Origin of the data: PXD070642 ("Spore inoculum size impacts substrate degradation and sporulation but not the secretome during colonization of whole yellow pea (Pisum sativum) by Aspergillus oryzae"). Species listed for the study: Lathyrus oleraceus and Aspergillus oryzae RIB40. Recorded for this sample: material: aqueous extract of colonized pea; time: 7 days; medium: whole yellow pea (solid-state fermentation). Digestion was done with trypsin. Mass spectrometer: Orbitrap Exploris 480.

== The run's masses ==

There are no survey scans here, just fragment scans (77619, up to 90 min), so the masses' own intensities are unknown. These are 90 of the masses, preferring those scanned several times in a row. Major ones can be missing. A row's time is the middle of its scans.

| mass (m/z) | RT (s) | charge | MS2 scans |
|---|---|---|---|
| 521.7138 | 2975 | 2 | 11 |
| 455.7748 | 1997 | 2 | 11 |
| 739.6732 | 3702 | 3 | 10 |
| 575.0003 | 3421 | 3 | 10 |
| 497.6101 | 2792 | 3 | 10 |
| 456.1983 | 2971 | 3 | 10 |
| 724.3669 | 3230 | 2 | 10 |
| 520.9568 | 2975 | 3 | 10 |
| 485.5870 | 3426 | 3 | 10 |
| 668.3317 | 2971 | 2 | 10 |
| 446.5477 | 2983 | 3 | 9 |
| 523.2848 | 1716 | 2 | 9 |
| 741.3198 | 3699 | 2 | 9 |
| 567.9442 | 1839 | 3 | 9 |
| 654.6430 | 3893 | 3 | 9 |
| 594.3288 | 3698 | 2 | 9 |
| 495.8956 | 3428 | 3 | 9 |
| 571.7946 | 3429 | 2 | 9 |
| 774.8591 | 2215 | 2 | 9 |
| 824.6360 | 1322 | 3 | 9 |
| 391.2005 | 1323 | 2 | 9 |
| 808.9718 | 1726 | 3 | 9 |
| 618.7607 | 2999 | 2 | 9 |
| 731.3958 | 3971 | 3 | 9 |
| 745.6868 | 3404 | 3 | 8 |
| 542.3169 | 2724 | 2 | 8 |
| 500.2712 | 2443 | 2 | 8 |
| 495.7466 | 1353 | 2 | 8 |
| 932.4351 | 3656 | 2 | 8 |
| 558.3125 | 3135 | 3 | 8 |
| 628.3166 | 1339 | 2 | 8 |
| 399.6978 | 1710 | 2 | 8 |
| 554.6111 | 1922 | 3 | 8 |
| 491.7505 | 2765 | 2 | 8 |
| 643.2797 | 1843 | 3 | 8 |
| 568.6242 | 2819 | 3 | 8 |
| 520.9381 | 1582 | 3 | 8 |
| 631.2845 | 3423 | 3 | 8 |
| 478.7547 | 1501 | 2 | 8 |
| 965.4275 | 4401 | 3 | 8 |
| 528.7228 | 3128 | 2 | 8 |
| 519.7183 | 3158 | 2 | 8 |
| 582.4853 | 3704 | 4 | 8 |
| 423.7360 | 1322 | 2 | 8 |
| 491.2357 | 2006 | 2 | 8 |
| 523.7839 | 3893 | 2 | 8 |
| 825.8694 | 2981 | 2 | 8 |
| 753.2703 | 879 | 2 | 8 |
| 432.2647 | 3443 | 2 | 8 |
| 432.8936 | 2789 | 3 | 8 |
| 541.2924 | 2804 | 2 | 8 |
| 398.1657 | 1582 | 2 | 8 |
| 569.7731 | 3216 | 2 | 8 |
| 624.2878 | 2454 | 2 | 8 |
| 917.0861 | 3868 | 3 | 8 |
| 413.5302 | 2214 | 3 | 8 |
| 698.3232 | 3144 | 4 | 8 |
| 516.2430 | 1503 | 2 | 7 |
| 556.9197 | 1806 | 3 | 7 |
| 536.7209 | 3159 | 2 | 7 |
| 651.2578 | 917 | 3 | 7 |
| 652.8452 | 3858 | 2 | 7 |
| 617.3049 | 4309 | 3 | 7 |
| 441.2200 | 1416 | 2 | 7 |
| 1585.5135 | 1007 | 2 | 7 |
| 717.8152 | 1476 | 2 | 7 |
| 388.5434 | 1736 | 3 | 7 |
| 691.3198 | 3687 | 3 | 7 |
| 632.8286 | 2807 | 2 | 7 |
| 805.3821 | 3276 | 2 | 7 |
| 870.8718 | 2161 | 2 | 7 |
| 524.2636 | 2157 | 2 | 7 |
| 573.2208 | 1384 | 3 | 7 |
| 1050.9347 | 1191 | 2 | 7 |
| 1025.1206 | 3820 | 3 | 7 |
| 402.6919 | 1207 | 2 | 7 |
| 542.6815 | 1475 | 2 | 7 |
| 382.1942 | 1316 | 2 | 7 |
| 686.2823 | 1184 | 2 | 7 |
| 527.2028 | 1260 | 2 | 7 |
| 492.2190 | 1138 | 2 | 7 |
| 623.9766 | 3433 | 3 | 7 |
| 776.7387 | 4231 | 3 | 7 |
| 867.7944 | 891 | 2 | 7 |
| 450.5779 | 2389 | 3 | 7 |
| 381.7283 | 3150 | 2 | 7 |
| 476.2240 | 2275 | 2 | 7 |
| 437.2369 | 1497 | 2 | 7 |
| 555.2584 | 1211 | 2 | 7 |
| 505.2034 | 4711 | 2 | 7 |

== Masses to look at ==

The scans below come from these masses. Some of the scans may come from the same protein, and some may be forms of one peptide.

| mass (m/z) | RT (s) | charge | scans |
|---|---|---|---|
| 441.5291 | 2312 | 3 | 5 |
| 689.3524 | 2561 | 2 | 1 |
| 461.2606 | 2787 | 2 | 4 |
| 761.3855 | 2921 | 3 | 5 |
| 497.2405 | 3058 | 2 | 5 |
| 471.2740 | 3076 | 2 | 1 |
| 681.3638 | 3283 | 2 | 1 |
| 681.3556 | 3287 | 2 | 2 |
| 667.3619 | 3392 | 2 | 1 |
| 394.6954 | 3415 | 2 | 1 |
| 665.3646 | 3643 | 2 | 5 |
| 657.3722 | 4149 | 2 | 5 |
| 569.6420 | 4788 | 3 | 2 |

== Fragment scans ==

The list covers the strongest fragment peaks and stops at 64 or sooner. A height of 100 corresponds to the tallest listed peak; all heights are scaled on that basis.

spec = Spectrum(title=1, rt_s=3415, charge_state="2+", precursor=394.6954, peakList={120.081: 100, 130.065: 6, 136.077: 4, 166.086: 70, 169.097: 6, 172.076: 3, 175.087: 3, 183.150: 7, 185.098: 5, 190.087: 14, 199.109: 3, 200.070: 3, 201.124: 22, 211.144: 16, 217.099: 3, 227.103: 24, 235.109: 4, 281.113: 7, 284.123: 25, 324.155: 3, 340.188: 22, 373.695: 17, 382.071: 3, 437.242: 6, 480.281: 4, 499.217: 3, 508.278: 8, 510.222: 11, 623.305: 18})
Interpreted peaks: 166.086 y1 +F; 281.113 y2 +D; 211.144 b2 +LP; 340.188 b3 +E; 437.242 b4 +P; 508.278 b5 +A; 623.305 b6 +D; 183.150 a2; 480.281 a5; 169.097 int PA; 199.109 int PE-CO; 227.103 int PE; 284.123 int PAD; 324.155 int PEP; 510.222 int PEPAD; 120.081 imm(F)
Rank 1: LPEPADF
Assignment confidence: high, 98%
Also possible: none
From: DNA, SC103 (AO090103000073, Q2TYX2)

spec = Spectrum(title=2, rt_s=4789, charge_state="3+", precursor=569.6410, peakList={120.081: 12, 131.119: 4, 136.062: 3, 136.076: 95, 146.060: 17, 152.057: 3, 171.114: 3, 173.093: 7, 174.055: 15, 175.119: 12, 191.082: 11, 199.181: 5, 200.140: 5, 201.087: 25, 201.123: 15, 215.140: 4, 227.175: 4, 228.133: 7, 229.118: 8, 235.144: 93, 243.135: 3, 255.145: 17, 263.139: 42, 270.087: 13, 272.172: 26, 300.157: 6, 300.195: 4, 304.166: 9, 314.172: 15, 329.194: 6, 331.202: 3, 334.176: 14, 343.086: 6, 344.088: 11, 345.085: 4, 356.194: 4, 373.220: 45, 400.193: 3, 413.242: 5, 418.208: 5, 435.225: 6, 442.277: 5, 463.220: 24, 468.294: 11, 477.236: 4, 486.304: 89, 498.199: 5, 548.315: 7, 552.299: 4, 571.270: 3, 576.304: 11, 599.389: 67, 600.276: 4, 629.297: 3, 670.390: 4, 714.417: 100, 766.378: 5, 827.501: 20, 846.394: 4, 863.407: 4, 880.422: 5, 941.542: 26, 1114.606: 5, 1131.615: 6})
Interpreted peaks: 175.119 y1 +R; 272.172 y2 +P; 373.220 y3 +T; 486.304 y4 +L; 599.389 y5 +I; 300.195 y5^2+; 714.417 y6 +D; 827.501 y7 +L; 941.542 y8 +N; 1131.615 y9 +W[Trp->Kynurenin]; 263.139 b2 +YV; 334.176 b3 +A; 463.220 b4 +E; 576.304 b5 +L; 766.378 b6 +W[Trp->Kynurenin]; 880.422 b7 +N; 255.145 y2-NH3; 356.194 y3-NH3; 468.294 y4-H2O; 235.144 a2; 435.225 a4; 171.114 int VA; 173.093 int AE-CO; 199.181 int IL-CO; 200.140 int NL-CO; 201.087 int AE; 201.123 int LD-CO; 215.140 int LT; 227.175 int IL; 228.133 int NL; 229.118 int LD; 243.135 int EL; 300.157 int VAE; 304.166 int LW[Trp->Kynurenin]; 314.172 int AEL; 413.242 int VAEL; 418.208 int LW[Trp->Kynurenin]N; 136.076 imm(Y)
Rank 1: YVAELW[Trp->Kynurenin]NLDILTPR
Assignment confidence: fairly high, 90%
Also possible: none
From: DNA, SC103 (AO090103000073, Q2TYX2)

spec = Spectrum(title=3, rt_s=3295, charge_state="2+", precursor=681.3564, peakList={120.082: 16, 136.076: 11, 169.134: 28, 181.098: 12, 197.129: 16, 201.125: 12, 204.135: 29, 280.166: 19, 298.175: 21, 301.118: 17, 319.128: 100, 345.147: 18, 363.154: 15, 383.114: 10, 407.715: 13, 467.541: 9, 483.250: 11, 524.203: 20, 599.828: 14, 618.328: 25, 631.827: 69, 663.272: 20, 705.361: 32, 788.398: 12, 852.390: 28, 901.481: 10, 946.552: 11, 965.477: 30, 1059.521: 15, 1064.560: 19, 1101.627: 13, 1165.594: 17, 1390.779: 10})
Interpreted peaks: 204.135 y2 +GK; 618.328 y5 +PW[Dioxidation]V; 705.361 y6 +S; 852.390 y7 +M[Oxidation]; 965.477 y8 +L; 483.250 y8^2+; 1064.560 y9 +V; 1165.594 y10 +T; 631.827 y11^2+ +P; 197.129 b2 +VP; 298.175 b3 +T; 1059.521 b9; 788.398 y7-CH4SO; 901.481 y8-CH4SO; 599.828 y11-CH4SO^2+; 280.166 b3-H2O; 169.134 a2; 201.125 int TV
Rank 1: VPTVLM[Oxidation]SPW[Dioxidation]VGK
Assignment confidence: fairly high, 85%
Also possible: none
From: DNA, SC103 (AO090103000073, Q2TYX2)

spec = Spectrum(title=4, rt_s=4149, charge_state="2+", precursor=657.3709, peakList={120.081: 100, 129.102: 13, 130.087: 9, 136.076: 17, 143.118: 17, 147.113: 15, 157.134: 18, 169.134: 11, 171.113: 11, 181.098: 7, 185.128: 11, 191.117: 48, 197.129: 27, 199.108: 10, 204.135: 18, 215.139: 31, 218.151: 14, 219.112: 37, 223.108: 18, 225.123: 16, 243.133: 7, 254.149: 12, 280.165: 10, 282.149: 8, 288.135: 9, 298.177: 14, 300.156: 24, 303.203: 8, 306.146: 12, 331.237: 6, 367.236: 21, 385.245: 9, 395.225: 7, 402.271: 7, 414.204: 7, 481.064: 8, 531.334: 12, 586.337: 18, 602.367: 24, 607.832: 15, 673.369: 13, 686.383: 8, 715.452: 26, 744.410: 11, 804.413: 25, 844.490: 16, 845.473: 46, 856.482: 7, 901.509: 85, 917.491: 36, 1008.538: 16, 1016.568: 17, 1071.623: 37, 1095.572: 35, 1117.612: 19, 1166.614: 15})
Against scan 3, this peptide measures about 47.97 Da lighter. The peaks in common include that scan's b2, b3 and y2. Moved by the same mass, divided by the ion's charge: scan 3's y7 to 804.413, y8 to 917.491, y9 to 1016.568, y10 to 1117.612, y11^2+ to 607.832.
Interpreted peaks: 147.113 y1 +K; 204.135 y2 +G; 303.203 y3 +V; 586.337 y5 +PW; 673.369 y6 +S; 804.413 y7 +M; 917.491 y8 +L; 1016.568 y9 +V; 1117.612 y10 +T; 607.832 y11^2+ +P; 197.129 b2 +VP; 298.177 b3 +T; 129.102 y1-H2O; 130.087 y1-NH3; 280.165 b3-H2O; 169.134 a2
Rank 1: VPTVLMSPWVGK
Assignment confidence: high, 99%
Also possible: none
From: DNA, SC103 (AO090103000073, Q2TYX2)
Likely co-fragmented peptide: FASYTNDIALAK (2+, m/z 657.34): 218.151 y2; 219.112 b2; 306.146 b3; 331.237 y3; 402.271 y4; 845.473 y8; 1008.538 y9; 1095.572 y10; 1166.614 y11

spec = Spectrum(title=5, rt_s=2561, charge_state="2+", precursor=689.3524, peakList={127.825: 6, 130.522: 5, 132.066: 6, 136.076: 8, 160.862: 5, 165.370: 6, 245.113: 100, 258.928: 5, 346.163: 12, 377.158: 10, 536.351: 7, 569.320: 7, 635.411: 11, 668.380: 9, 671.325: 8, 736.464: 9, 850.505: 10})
Interpreted peaks: 245.113 y2 +PE; 346.163 y3 +T
Rank 1: GLITNTFRETPE
Assignment confidence: very low, 35%
Also possible: none
From: DNA, SC103 (AO090103000073, Q2TYX2), if the peptide is right

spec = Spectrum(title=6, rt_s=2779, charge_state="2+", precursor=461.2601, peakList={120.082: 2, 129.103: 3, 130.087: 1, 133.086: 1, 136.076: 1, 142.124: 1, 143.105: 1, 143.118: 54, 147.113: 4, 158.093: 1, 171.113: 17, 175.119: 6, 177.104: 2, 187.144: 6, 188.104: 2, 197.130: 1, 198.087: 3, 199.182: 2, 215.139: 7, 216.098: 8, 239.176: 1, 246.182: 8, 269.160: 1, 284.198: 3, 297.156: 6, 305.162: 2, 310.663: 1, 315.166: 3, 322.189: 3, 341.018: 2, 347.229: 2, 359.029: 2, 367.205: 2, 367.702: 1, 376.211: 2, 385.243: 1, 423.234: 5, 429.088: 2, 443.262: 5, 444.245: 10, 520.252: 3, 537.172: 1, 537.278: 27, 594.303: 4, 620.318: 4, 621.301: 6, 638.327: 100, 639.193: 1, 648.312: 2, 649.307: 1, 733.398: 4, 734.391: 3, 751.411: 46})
Interpreted peaks: 175.119 y1 +R; 322.189 y2 +F; 423.234 y3 +T; 537.278 y4 +N; 638.327 y5 +T; 751.411 y6 +I; 376.211 y6^2+; 171.113 b2 +GL; 284.198 b3 +I; 385.243 b4 +T; 158.093 y1-NH3; 305.162 y2-NH3; 520.252 y4-NH3; 620.318 y5-H2O; 621.301 y5-NH3; 310.663 y5-H2O^2+; 733.398 y6-H2O; 734.391 y6-NH3; 367.205 y6-H2O^2+; 143.118 a2; 187.144 int IT-CO; 188.104 int TN-CO; 197.130 int IT-H2O; 198.087 int TN-H2O; 215.139 int IT; 216.098 int TN; 120.082 imm(F)
Rank 1: GLITNTFR
Assignment confidence: high, 99%
Also possible: none
From: DNA, SC103 (AO090103000073, Q2TYX2)

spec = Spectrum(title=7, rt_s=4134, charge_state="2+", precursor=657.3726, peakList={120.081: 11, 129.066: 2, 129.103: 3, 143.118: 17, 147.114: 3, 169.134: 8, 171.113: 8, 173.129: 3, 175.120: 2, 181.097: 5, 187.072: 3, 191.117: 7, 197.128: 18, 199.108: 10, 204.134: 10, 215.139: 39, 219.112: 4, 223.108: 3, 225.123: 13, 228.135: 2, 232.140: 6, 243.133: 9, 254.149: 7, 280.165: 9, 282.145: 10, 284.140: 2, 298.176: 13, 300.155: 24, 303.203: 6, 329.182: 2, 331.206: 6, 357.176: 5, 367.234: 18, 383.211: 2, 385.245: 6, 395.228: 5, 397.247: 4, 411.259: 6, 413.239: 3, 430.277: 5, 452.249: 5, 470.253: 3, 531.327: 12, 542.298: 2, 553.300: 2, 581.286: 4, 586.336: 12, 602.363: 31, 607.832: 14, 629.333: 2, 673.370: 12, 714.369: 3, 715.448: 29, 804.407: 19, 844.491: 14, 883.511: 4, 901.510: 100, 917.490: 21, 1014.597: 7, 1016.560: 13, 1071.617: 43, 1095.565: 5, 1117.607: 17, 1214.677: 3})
The same precursor as scan 4 and at about the same time. Recurring here: scan 4's y3, y5, y6, y7, y8, y9, y10 and y11^2+.
Interpreted peaks: 147.114 y1 +K; 204.134 y2 +G; 303.203 y3 +V; 586.336 y5 +PW; 673.370 y6 +S; 804.407 y7 +M; 917.490 y8 +L; 1016.560 y9 +V; 1117.607 y10 +T; 607.832 y11^2+ +P; 197.128 b2 +VP; 298.176 b3 +T; 397.247 b4 +V; 129.103 y1-H2O; 280.165 b3-H2O; 169.134 a2; 383.211 int PWV; 411.259 int PTVL; 542.298 int PTVLM; 629.333 int PTVLMS
Rank 1: VPTVLMSPWVGK
Assignment confidence: fairly high, 90%
Also possible: none
From: DNA, SC103 (AO090103000073, Q2TYX2)
Likely co-fragmented peptide: EIGIGEIATVVGR (2+, m/z 657.37): 175.120 y1; 232.140 y2; 243.133 b2; 300.155 b3; 413.239 b4; 430.277 y4; 531.327 y5; 602.363 y6; 715.448 y7; 844.491 y8; 901.510 y9; 1014.597 y10; 1071.617 y11

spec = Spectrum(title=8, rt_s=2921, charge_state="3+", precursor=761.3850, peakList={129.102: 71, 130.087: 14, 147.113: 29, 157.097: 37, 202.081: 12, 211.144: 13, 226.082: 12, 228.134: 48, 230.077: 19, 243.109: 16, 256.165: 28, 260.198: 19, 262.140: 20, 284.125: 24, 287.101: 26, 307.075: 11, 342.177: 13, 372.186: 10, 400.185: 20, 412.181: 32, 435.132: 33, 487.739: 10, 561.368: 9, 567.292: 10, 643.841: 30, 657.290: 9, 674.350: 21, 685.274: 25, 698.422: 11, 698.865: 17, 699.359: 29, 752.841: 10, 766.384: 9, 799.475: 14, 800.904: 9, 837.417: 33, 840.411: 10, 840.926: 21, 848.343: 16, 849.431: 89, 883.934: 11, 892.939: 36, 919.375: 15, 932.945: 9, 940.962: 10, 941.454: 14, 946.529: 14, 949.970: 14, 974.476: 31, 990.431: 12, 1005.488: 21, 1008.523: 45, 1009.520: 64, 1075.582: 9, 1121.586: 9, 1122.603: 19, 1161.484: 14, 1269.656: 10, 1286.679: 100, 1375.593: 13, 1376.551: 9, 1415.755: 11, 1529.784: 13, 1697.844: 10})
Interpreted peaks: 147.113 y1 +K; 260.198 y2 +L; 561.368 y5 +TSI; 698.422 y6 +H; 799.475 y7 +T; 946.529 y8 +F; 1075.582 y9 +E; 1286.679 y11 +PN; 643.841 y11^2+; 1529.784 y13 +DQ; 800.904 y14^2+ +A; 1697.844 y15 +P; 849.431 y15^2+; 892.939 y16^2+ +S; 949.970 y17^2+ +N; 157.097 b2 +GV; 256.165 b3 +V; 130.087 y1-NH3; 1269.656 y11-NH3; 698.865 y12-H2O^2+; 699.359 y12-NH3^2+; 840.926 y15-NH3^2+; 883.934 y16-H2O^2+; 940.962 y17-H2O^2+; 941.454 y17-NH3^2+; 1005.488 y18-NH3^2+; 567.292 b6-H2O; 129.102 a2; 202.081 int NS; 228.134 int VQ; 243.109 int QN; 284.125 int PAD; 342.177 int VQN; 412.181 int PADQ
Rank 1: GVVQNSPADQPNEFTHTSILK
Assignment confidence: high, 99%
Also possible: none
From: DNA, SC103 (AO090103000073, Q2TYX2)

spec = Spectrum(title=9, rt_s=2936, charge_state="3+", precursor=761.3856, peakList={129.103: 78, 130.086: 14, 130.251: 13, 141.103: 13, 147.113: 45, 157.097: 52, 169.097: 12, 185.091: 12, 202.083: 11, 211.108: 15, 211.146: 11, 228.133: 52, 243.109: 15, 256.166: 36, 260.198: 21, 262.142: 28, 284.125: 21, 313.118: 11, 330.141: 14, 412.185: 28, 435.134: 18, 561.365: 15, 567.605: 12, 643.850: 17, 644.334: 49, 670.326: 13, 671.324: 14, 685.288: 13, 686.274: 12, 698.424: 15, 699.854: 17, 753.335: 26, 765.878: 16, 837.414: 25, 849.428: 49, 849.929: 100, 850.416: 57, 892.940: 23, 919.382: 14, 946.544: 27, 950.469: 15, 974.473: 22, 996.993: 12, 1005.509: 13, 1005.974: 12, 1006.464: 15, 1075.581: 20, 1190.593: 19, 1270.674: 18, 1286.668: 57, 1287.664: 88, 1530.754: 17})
Same precursor as scan 8 and at about the same time. Recurring here: scan 8's y5, y6, y8, y9, y11, y11^2+, y15^2+ and y16^2+.
Interpreted peaks: 147.113 y1 +K; 260.198 y2 +L; 561.365 y5 +TSI; 698.424 y6 +H; 946.544 y8 +FT; 1075.581 y9 +E; 1286.668 y11 +PN; 643.850 y11^2+; 849.428 y15^2+; 892.940 y16^2+ +S; 157.097 b2 +GV; 256.166 b3 +V; 130.086 y1-NH3; 850.416 b9-H2O; 129.103 a2; 284.125 int PAD; 330.141 int QNS; 412.185 int PADQ; 849.929 y15^2+ iso1; 1287.664 y11 iso1
Rank 1: GVVQNSPADQPNEFTHTSILK
Assignment confidence: high, 99%
Also possible: none
From: DNA, SC103 (AO090103000073, Q2TYX2)

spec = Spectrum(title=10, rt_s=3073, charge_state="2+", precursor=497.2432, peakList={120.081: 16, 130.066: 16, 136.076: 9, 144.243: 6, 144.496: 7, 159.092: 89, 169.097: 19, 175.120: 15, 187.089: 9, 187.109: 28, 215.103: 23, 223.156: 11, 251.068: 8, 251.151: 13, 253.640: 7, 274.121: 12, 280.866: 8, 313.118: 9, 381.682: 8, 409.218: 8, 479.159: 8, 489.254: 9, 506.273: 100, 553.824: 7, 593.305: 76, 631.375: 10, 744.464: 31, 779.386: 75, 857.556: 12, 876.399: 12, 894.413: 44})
Interpreted peaks: 175.120 y1 +R; 409.218 y3 +SF; 506.273 y4 +P; 253.640 y4^2+; 593.305 y5 +S; 779.386 y6 +W; 894.413 y7 +D; 215.103 b2 +VD; 381.682 y6-NH3^2+; 876.399 y7-H2O; 187.109 a2; 274.121 int WS; 120.081 imm(F); 159.092 imm(W)
Rank 1: VDWSPSFR
Assignment confidence: high, 99%
Also possible: none
From: DNA, SC103 (AO090103000073, Q2TYX2)

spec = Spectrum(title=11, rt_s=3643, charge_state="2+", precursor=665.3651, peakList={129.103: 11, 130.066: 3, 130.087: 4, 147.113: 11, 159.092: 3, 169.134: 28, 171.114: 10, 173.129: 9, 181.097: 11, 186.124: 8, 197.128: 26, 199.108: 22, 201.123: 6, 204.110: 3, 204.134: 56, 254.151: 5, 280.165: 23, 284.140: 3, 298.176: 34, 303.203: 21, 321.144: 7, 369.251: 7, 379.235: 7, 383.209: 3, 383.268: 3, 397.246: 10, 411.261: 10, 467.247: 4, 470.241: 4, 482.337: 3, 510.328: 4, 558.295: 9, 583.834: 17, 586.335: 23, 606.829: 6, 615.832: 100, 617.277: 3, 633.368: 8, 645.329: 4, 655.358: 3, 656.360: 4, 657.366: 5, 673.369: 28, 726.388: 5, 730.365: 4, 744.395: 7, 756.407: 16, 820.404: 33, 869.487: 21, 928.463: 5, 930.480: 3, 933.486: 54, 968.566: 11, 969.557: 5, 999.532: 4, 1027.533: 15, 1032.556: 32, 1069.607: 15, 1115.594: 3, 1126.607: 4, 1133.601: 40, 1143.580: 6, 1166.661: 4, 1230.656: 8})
Compared with scan 7, this peptide measures about 15.98 Da heavier. Shared peaks include scan 7's b2, b3, b4, y1, y2, y3, y5 and y6. Moved by the same mass, divided by the ion's charge: scan 7's y7 to 820.404, y8 to 933.486, y9 to 1032.556, y10 to 1133.601, y11^2+ to 615.832.
Interpreted peaks: 147.113 y1 +K; 204.134 y2 +G; 303.203 y3 +V; 586.335 y5 +PW; 673.369 y6 +S; 820.404 y7 +M[Oxidation]; 933.486 y8 +L; 467.247 y8^2+; 1032.556 y9 +V; 1133.601 y10 +T; 1230.656 y11 +P; 615.832 y11^2+; 197.128 b2 +VP; 298.176 b3 +T; 397.246 b4 +V; 510.328 b5 +L; 657.366 b6 +M[Oxidation]; 744.395 b7 +S; 1027.533 b9 +PW; 1126.607 b10 +V; 129.103 y1-H2O; 130.087 y1-NH3; 186.124 y2-H2O; 655.358 y6-H2O; 756.407 y7-CH4SO; 869.487 y8-CH4SO; 1069.607 y10-CH4SO; 1115.594 y10-H2O; 558.295 y10-H2O^2+; 1166.661 y11-CH4SO; 583.834 y11-CH4SO^2+; 606.829 y11-H2O^2+; 280.165 b3-H2O; 379.235 b4-H2O; 726.388 b7-H2O; 169.134 a2; 369.251 a4; 482.337 a5; 999.532 a9; 633.368 precursor-CH4SO^2+; 656.360 precursor-H2O^2+; 171.114 int PT-CO; 173.129 int TV-CO; 181.097 int PT-H2O; 199.108 int PT; 201.123 int TV; 284.140 int PW; 383.209 int PWV; 411.261 int PTVL; 470.241 int SPWV; 645.329 int PTVLM[Oxidation]S; 159.092 imm(W)
Rank 1: VPTVLM[Oxidation]SPWVGK
Assignment confidence: high, 99%
Also possible: none
From: DNA, SC103 (AO090103000073, Q2TYX2)

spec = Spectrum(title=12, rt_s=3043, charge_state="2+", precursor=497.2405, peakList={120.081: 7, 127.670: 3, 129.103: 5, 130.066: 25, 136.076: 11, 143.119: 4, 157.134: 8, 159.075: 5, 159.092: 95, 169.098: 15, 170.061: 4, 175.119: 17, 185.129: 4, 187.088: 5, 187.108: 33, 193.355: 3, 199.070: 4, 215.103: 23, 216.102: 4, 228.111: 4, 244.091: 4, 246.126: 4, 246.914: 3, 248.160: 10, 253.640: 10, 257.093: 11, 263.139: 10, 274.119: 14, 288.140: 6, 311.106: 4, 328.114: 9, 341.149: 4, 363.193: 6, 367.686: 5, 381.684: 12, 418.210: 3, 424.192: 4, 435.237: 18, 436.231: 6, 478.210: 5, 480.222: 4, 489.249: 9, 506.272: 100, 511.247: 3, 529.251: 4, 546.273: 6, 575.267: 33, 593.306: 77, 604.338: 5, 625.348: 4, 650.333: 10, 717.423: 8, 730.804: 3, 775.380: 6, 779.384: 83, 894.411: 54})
Same precursor as scan 10 and at about the same time. Recurring here: that scan's b2, y1, y4, y4^2+, y5, y6 and y7.
Interpreted peaks: 175.119 y1 +R; 506.272 y4 +PSF; 253.640 y4^2+; 593.306 y5 +S; 779.384 y6 +W; 894.411 y7 +D; 215.103 b2 +VD; 489.249 y4-NH3; 381.684 y6-NH3^2+; 187.108 a2; 246.126 int WS-CO; 274.119 int WS; 120.081 imm(F); 159.092 imm(W)
Rank 1: VDWSPSFR
Assignment confidence: high, 98%
Also possible: none
From: DNA, SC103 (AO090103000073, Q2TYX2)

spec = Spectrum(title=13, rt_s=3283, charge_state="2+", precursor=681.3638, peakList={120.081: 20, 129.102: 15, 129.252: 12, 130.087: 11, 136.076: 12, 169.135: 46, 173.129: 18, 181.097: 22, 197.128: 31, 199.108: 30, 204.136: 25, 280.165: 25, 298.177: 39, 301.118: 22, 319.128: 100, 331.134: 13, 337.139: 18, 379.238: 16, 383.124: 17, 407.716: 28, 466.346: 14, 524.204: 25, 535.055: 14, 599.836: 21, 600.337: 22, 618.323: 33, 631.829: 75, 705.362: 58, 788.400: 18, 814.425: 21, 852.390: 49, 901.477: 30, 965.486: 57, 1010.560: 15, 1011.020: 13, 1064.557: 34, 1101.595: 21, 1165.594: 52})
The same precursor as scan 3 and at about the same time. The peaks in common include that scan's y2, y5, y6, y7, y8, y9, y10 and y11^2+.
Interpreted peaks: 204.136 y2 +GK; 618.323 y5 +PW[Dioxidation]V; 705.362 y6 +S; 852.390 y7 +M[Oxidation]; 965.486 y8 +L; 1064.557 y9 +V; 1165.594 y10 +T; 631.829 y11^2+ +P; 197.128 b2 +VP; 298.177 b3 +T; 129.102 y1-H2O; 130.087 y1-NH3; 788.400 y7-CH4SO; 901.477 y8-CH4SO; 1101.595 y10-CH4SO; 280.165 b3-H2O; 379.238 b4-H2O; 169.135 a2; 181.097 int PT-H2O; 199.108 int PT
Rank 1: VPTVLM[Oxidation]SPW[Dioxidation]VGK
Assignment confidence: fairly high, 85%
Also possible: none
From: DNA, SC103 (AO090103000073, Q2TYX2)

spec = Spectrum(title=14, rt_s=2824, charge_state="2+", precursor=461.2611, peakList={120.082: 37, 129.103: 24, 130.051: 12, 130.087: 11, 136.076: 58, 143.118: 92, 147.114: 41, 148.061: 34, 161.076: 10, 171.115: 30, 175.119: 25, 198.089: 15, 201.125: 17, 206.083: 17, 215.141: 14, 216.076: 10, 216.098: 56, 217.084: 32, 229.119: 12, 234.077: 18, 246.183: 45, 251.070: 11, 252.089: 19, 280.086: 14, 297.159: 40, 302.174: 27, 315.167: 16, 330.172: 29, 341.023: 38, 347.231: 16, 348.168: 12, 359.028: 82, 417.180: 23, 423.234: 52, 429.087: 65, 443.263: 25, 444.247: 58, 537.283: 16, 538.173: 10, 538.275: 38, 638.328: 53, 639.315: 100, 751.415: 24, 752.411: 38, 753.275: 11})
Same precursor as scan 6. Shared peaks include scan 6's b2, y1, y3, y4, y5 and y6.
Interpreted peaks: 175.119 y1 +R; 423.234 y3 +TF; 537.283 y4 +N; 638.328 y5 +T; 751.415 y6 +I; 171.115 b2 +GL; 143.118 a2; 120.082 imm(F)
Rank 1: GLITNTFR
Assignment confidence: high, 98%
Also possible: none
From: DNA, SC103 (AO090103000073, Q2TYX2)

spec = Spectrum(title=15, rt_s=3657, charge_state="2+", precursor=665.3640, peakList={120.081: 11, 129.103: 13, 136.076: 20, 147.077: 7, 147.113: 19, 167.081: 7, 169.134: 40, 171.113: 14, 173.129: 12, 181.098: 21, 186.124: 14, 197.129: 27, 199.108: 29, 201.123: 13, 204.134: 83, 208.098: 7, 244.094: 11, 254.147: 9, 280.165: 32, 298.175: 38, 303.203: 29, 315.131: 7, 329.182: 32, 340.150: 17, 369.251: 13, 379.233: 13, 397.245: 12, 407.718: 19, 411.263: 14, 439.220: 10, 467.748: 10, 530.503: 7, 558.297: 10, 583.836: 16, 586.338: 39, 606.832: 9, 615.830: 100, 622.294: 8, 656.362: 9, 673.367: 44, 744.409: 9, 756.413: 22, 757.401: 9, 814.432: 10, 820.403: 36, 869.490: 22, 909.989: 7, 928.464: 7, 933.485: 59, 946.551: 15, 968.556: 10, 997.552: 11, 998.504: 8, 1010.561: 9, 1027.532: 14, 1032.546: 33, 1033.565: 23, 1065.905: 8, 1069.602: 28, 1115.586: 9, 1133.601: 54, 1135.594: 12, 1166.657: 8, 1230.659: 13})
The same precursor as scan 11 and at about the same time. Shared peaks include that scan's y5, y6, y7, y8, y9, y10, y11 and y11^2+.
Interpreted peaks: 147.113 y1 +K; 204.134 y2 +G; 303.203 y3 +V; 586.338 y5 +PW; 673.367 y6 +S; 820.403 y7 +M[Oxidation]; 933.485 y8 +L; 1032.546 y9 +V; 1133.601 y10 +T; 1230.659 y11 +P; 615.830 y11^2+; 197.129 b2 +VP; 298.175 b3 +T; 397.245 b4 +V; 744.409 b7 +LM[Oxidation]S; 1027.532 b9 +PW; 129.103 y1-H2O; 186.124 y2-H2O; 869.490 y8-CH4SO; 968.556 y9-CH4SO; 1069.602 y10-CH4SO; 1115.586 y10-H2O; 558.297 y10-H2O^2+; 1166.657 y11-CH4SO; 583.836 y11-CH4SO^2+; 606.832 y11-H2O^2+; 280.165 b3-H2O; 379.233 b4-H2O; 169.134 a2; 369.251 a4; 656.362 precursor-H2O^2+; 171.113 int PT-CO; 173.129 int TV-CO; 181.098 int PT-H2O; 199.108 int PT; 201.123 int TV; 411.263 int PTVL
Rank 1: VPTVLM[Oxidation]SPWVGK
Assignment confidence: high, 99%
Also possible: none
From: DNA, SC103 (AO090103000073, Q2TYX2)

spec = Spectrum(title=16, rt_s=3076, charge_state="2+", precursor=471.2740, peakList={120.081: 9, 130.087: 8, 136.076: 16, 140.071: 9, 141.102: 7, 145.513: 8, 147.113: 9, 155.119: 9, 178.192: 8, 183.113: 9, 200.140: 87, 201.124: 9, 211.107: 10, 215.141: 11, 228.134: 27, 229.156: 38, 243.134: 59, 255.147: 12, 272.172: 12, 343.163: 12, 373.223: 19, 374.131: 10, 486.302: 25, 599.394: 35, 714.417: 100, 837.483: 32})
Relative to scan 2, this peptide measures about 765.37 Da lighter. The peaks in common include scan 2's y2, y3, y4, y5 and y6.
Interpreted peaks: 272.172 y2 +PR; 373.223 y3 +T; 486.302 y4 +L; 599.394 y5 +I; 714.417 y6 +D; 228.134 b2 +NL; 343.163 b3 +D; 255.147 y2-NH3; 211.107 b2-NH3; 200.140 a2; 215.141 int LT
Rank 1: NLDILTPR
Assignment confidence: high, 99%
Also possible: none
From: DNA, SC103 (AO090103000073, Q2TYX2)

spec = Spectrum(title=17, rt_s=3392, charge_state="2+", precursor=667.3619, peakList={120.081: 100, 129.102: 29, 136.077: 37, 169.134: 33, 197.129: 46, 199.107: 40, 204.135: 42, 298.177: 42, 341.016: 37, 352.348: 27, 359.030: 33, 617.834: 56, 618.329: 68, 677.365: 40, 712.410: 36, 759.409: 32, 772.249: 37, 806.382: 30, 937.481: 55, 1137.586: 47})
Relative to scan 11, this peptide measures about 3.99 Da heavier. Shared peaks include that scan's b2, b3 and y2. Shifted by that mass, divided by the ion's charge: that scan's y6 to 677.365, y8 to 937.481, y11^2+ to 617.834.
Interpreted peaks: 204.135 y2 +GK; 677.365 y6; 937.481 y8 +LM[Oxidation]; 617.834 y11^2+ +PTV; 197.129 b2 +VP; 298.177 b3 +T; 129.102 y1-H2O; 806.382 y7-H2O; 169.134 a2; 199.107 int PT
Rank 1: VPTVLM[Oxidation]SPW[Trp->Kynurenin]VGK
Assignment confidence: fairly high, 85%
Also possible: none
From: DNA, SC103 (AO090103000073, Q2TYX2)

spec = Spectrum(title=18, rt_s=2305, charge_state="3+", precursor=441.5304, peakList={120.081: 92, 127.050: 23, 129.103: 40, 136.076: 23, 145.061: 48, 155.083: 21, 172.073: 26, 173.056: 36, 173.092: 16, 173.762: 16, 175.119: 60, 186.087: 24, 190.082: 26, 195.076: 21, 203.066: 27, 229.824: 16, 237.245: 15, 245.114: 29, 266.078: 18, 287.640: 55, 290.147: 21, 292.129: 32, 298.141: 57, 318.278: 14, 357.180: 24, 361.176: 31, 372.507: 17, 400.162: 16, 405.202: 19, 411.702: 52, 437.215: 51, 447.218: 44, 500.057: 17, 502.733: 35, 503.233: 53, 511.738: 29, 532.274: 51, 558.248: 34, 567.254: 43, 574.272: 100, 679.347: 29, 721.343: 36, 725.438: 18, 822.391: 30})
Interpreted peaks: 175.119 y1 +R; 290.147 y2 +D; 437.215 y3 +F; 574.272 y4 +H; 287.640 y4^2+; 721.343 y5 +F; 361.176 y5^2+; 822.391 y6 +T; 411.702 y6^2+; 447.218 y7^2+ +A; 511.738 y8^2+ +E; 173.056 b2 +DG; 502.733 y8-H2O^2+; 567.254 y9-NH3^2+; 145.061 a2; 155.083 int AT-H2O; 173.092 int AT; 186.087 int GQ; 400.162 int HFD; 120.081 imm(F)
Rank 1: DGQEATFHFDR
Assignment confidence: high, 99%
Also possible: none
From: DNA, SC103 (AO090103000073, Q2TYX2)

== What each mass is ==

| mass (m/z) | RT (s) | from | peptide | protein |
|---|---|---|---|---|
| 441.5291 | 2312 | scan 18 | DGQEATFHFDR | DNA, SC103 (Q2TYX2) |
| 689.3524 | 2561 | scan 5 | GLITNTFRETPE (only a guess) | DNA, SC103 (Q2TYX2), if the peptide is right |
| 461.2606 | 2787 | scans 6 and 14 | GLITNTFR | DNA, SC103 (Q2TYX2) |
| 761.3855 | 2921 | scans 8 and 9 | GVVQNSPADQPNEFTHTSILK | DNA, SC103 (Q2TYX2) |
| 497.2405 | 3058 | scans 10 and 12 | VDWSPSFR | DNA, SC103 (Q2TYX2) |
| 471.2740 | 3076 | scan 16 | NLDILTPR | DNA, SC103 (Q2TYX2) |
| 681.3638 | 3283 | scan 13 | VPTVLM[Oxidation]SPW[Dioxidation]VGK | DNA, SC103 (Q2TYX2) |
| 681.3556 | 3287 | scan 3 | VPTVLM[Oxidation]SPW[Dioxidation]VGK | DNA, SC103 (Q2TYX2) |
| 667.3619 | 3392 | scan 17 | VPTVLM[Oxidation]SPW[Trp->Kynurenin]VGK | DNA, SC103 (Q2TYX2) |
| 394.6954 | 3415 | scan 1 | LPEPADF | DNA, SC103 (Q2TYX2) |
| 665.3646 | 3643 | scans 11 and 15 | VPTVLM[Oxidation]SPWVGK | DNA, SC103 (Q2TYX2) |
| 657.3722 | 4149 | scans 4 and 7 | VPTVLMSPWVGK | DNA, SC103 (Q2TYX2) |
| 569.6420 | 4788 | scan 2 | YVAELW[Trp->Kynurenin]NLDILTPR | DNA, SC103 (Q2TYX2) |

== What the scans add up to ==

- Scans 1, 2, 3, 4, 6, 7, 8, 9, 10, 11, 12, 13, 14, 15, 16, 17 and 18: 8 peptides of DNA, SC103 (AO090103000073, Q2TYX2). These scans cover residues 403-413, 418-480 and 486-492 of its 492 residues. Scan 5 may belong here too.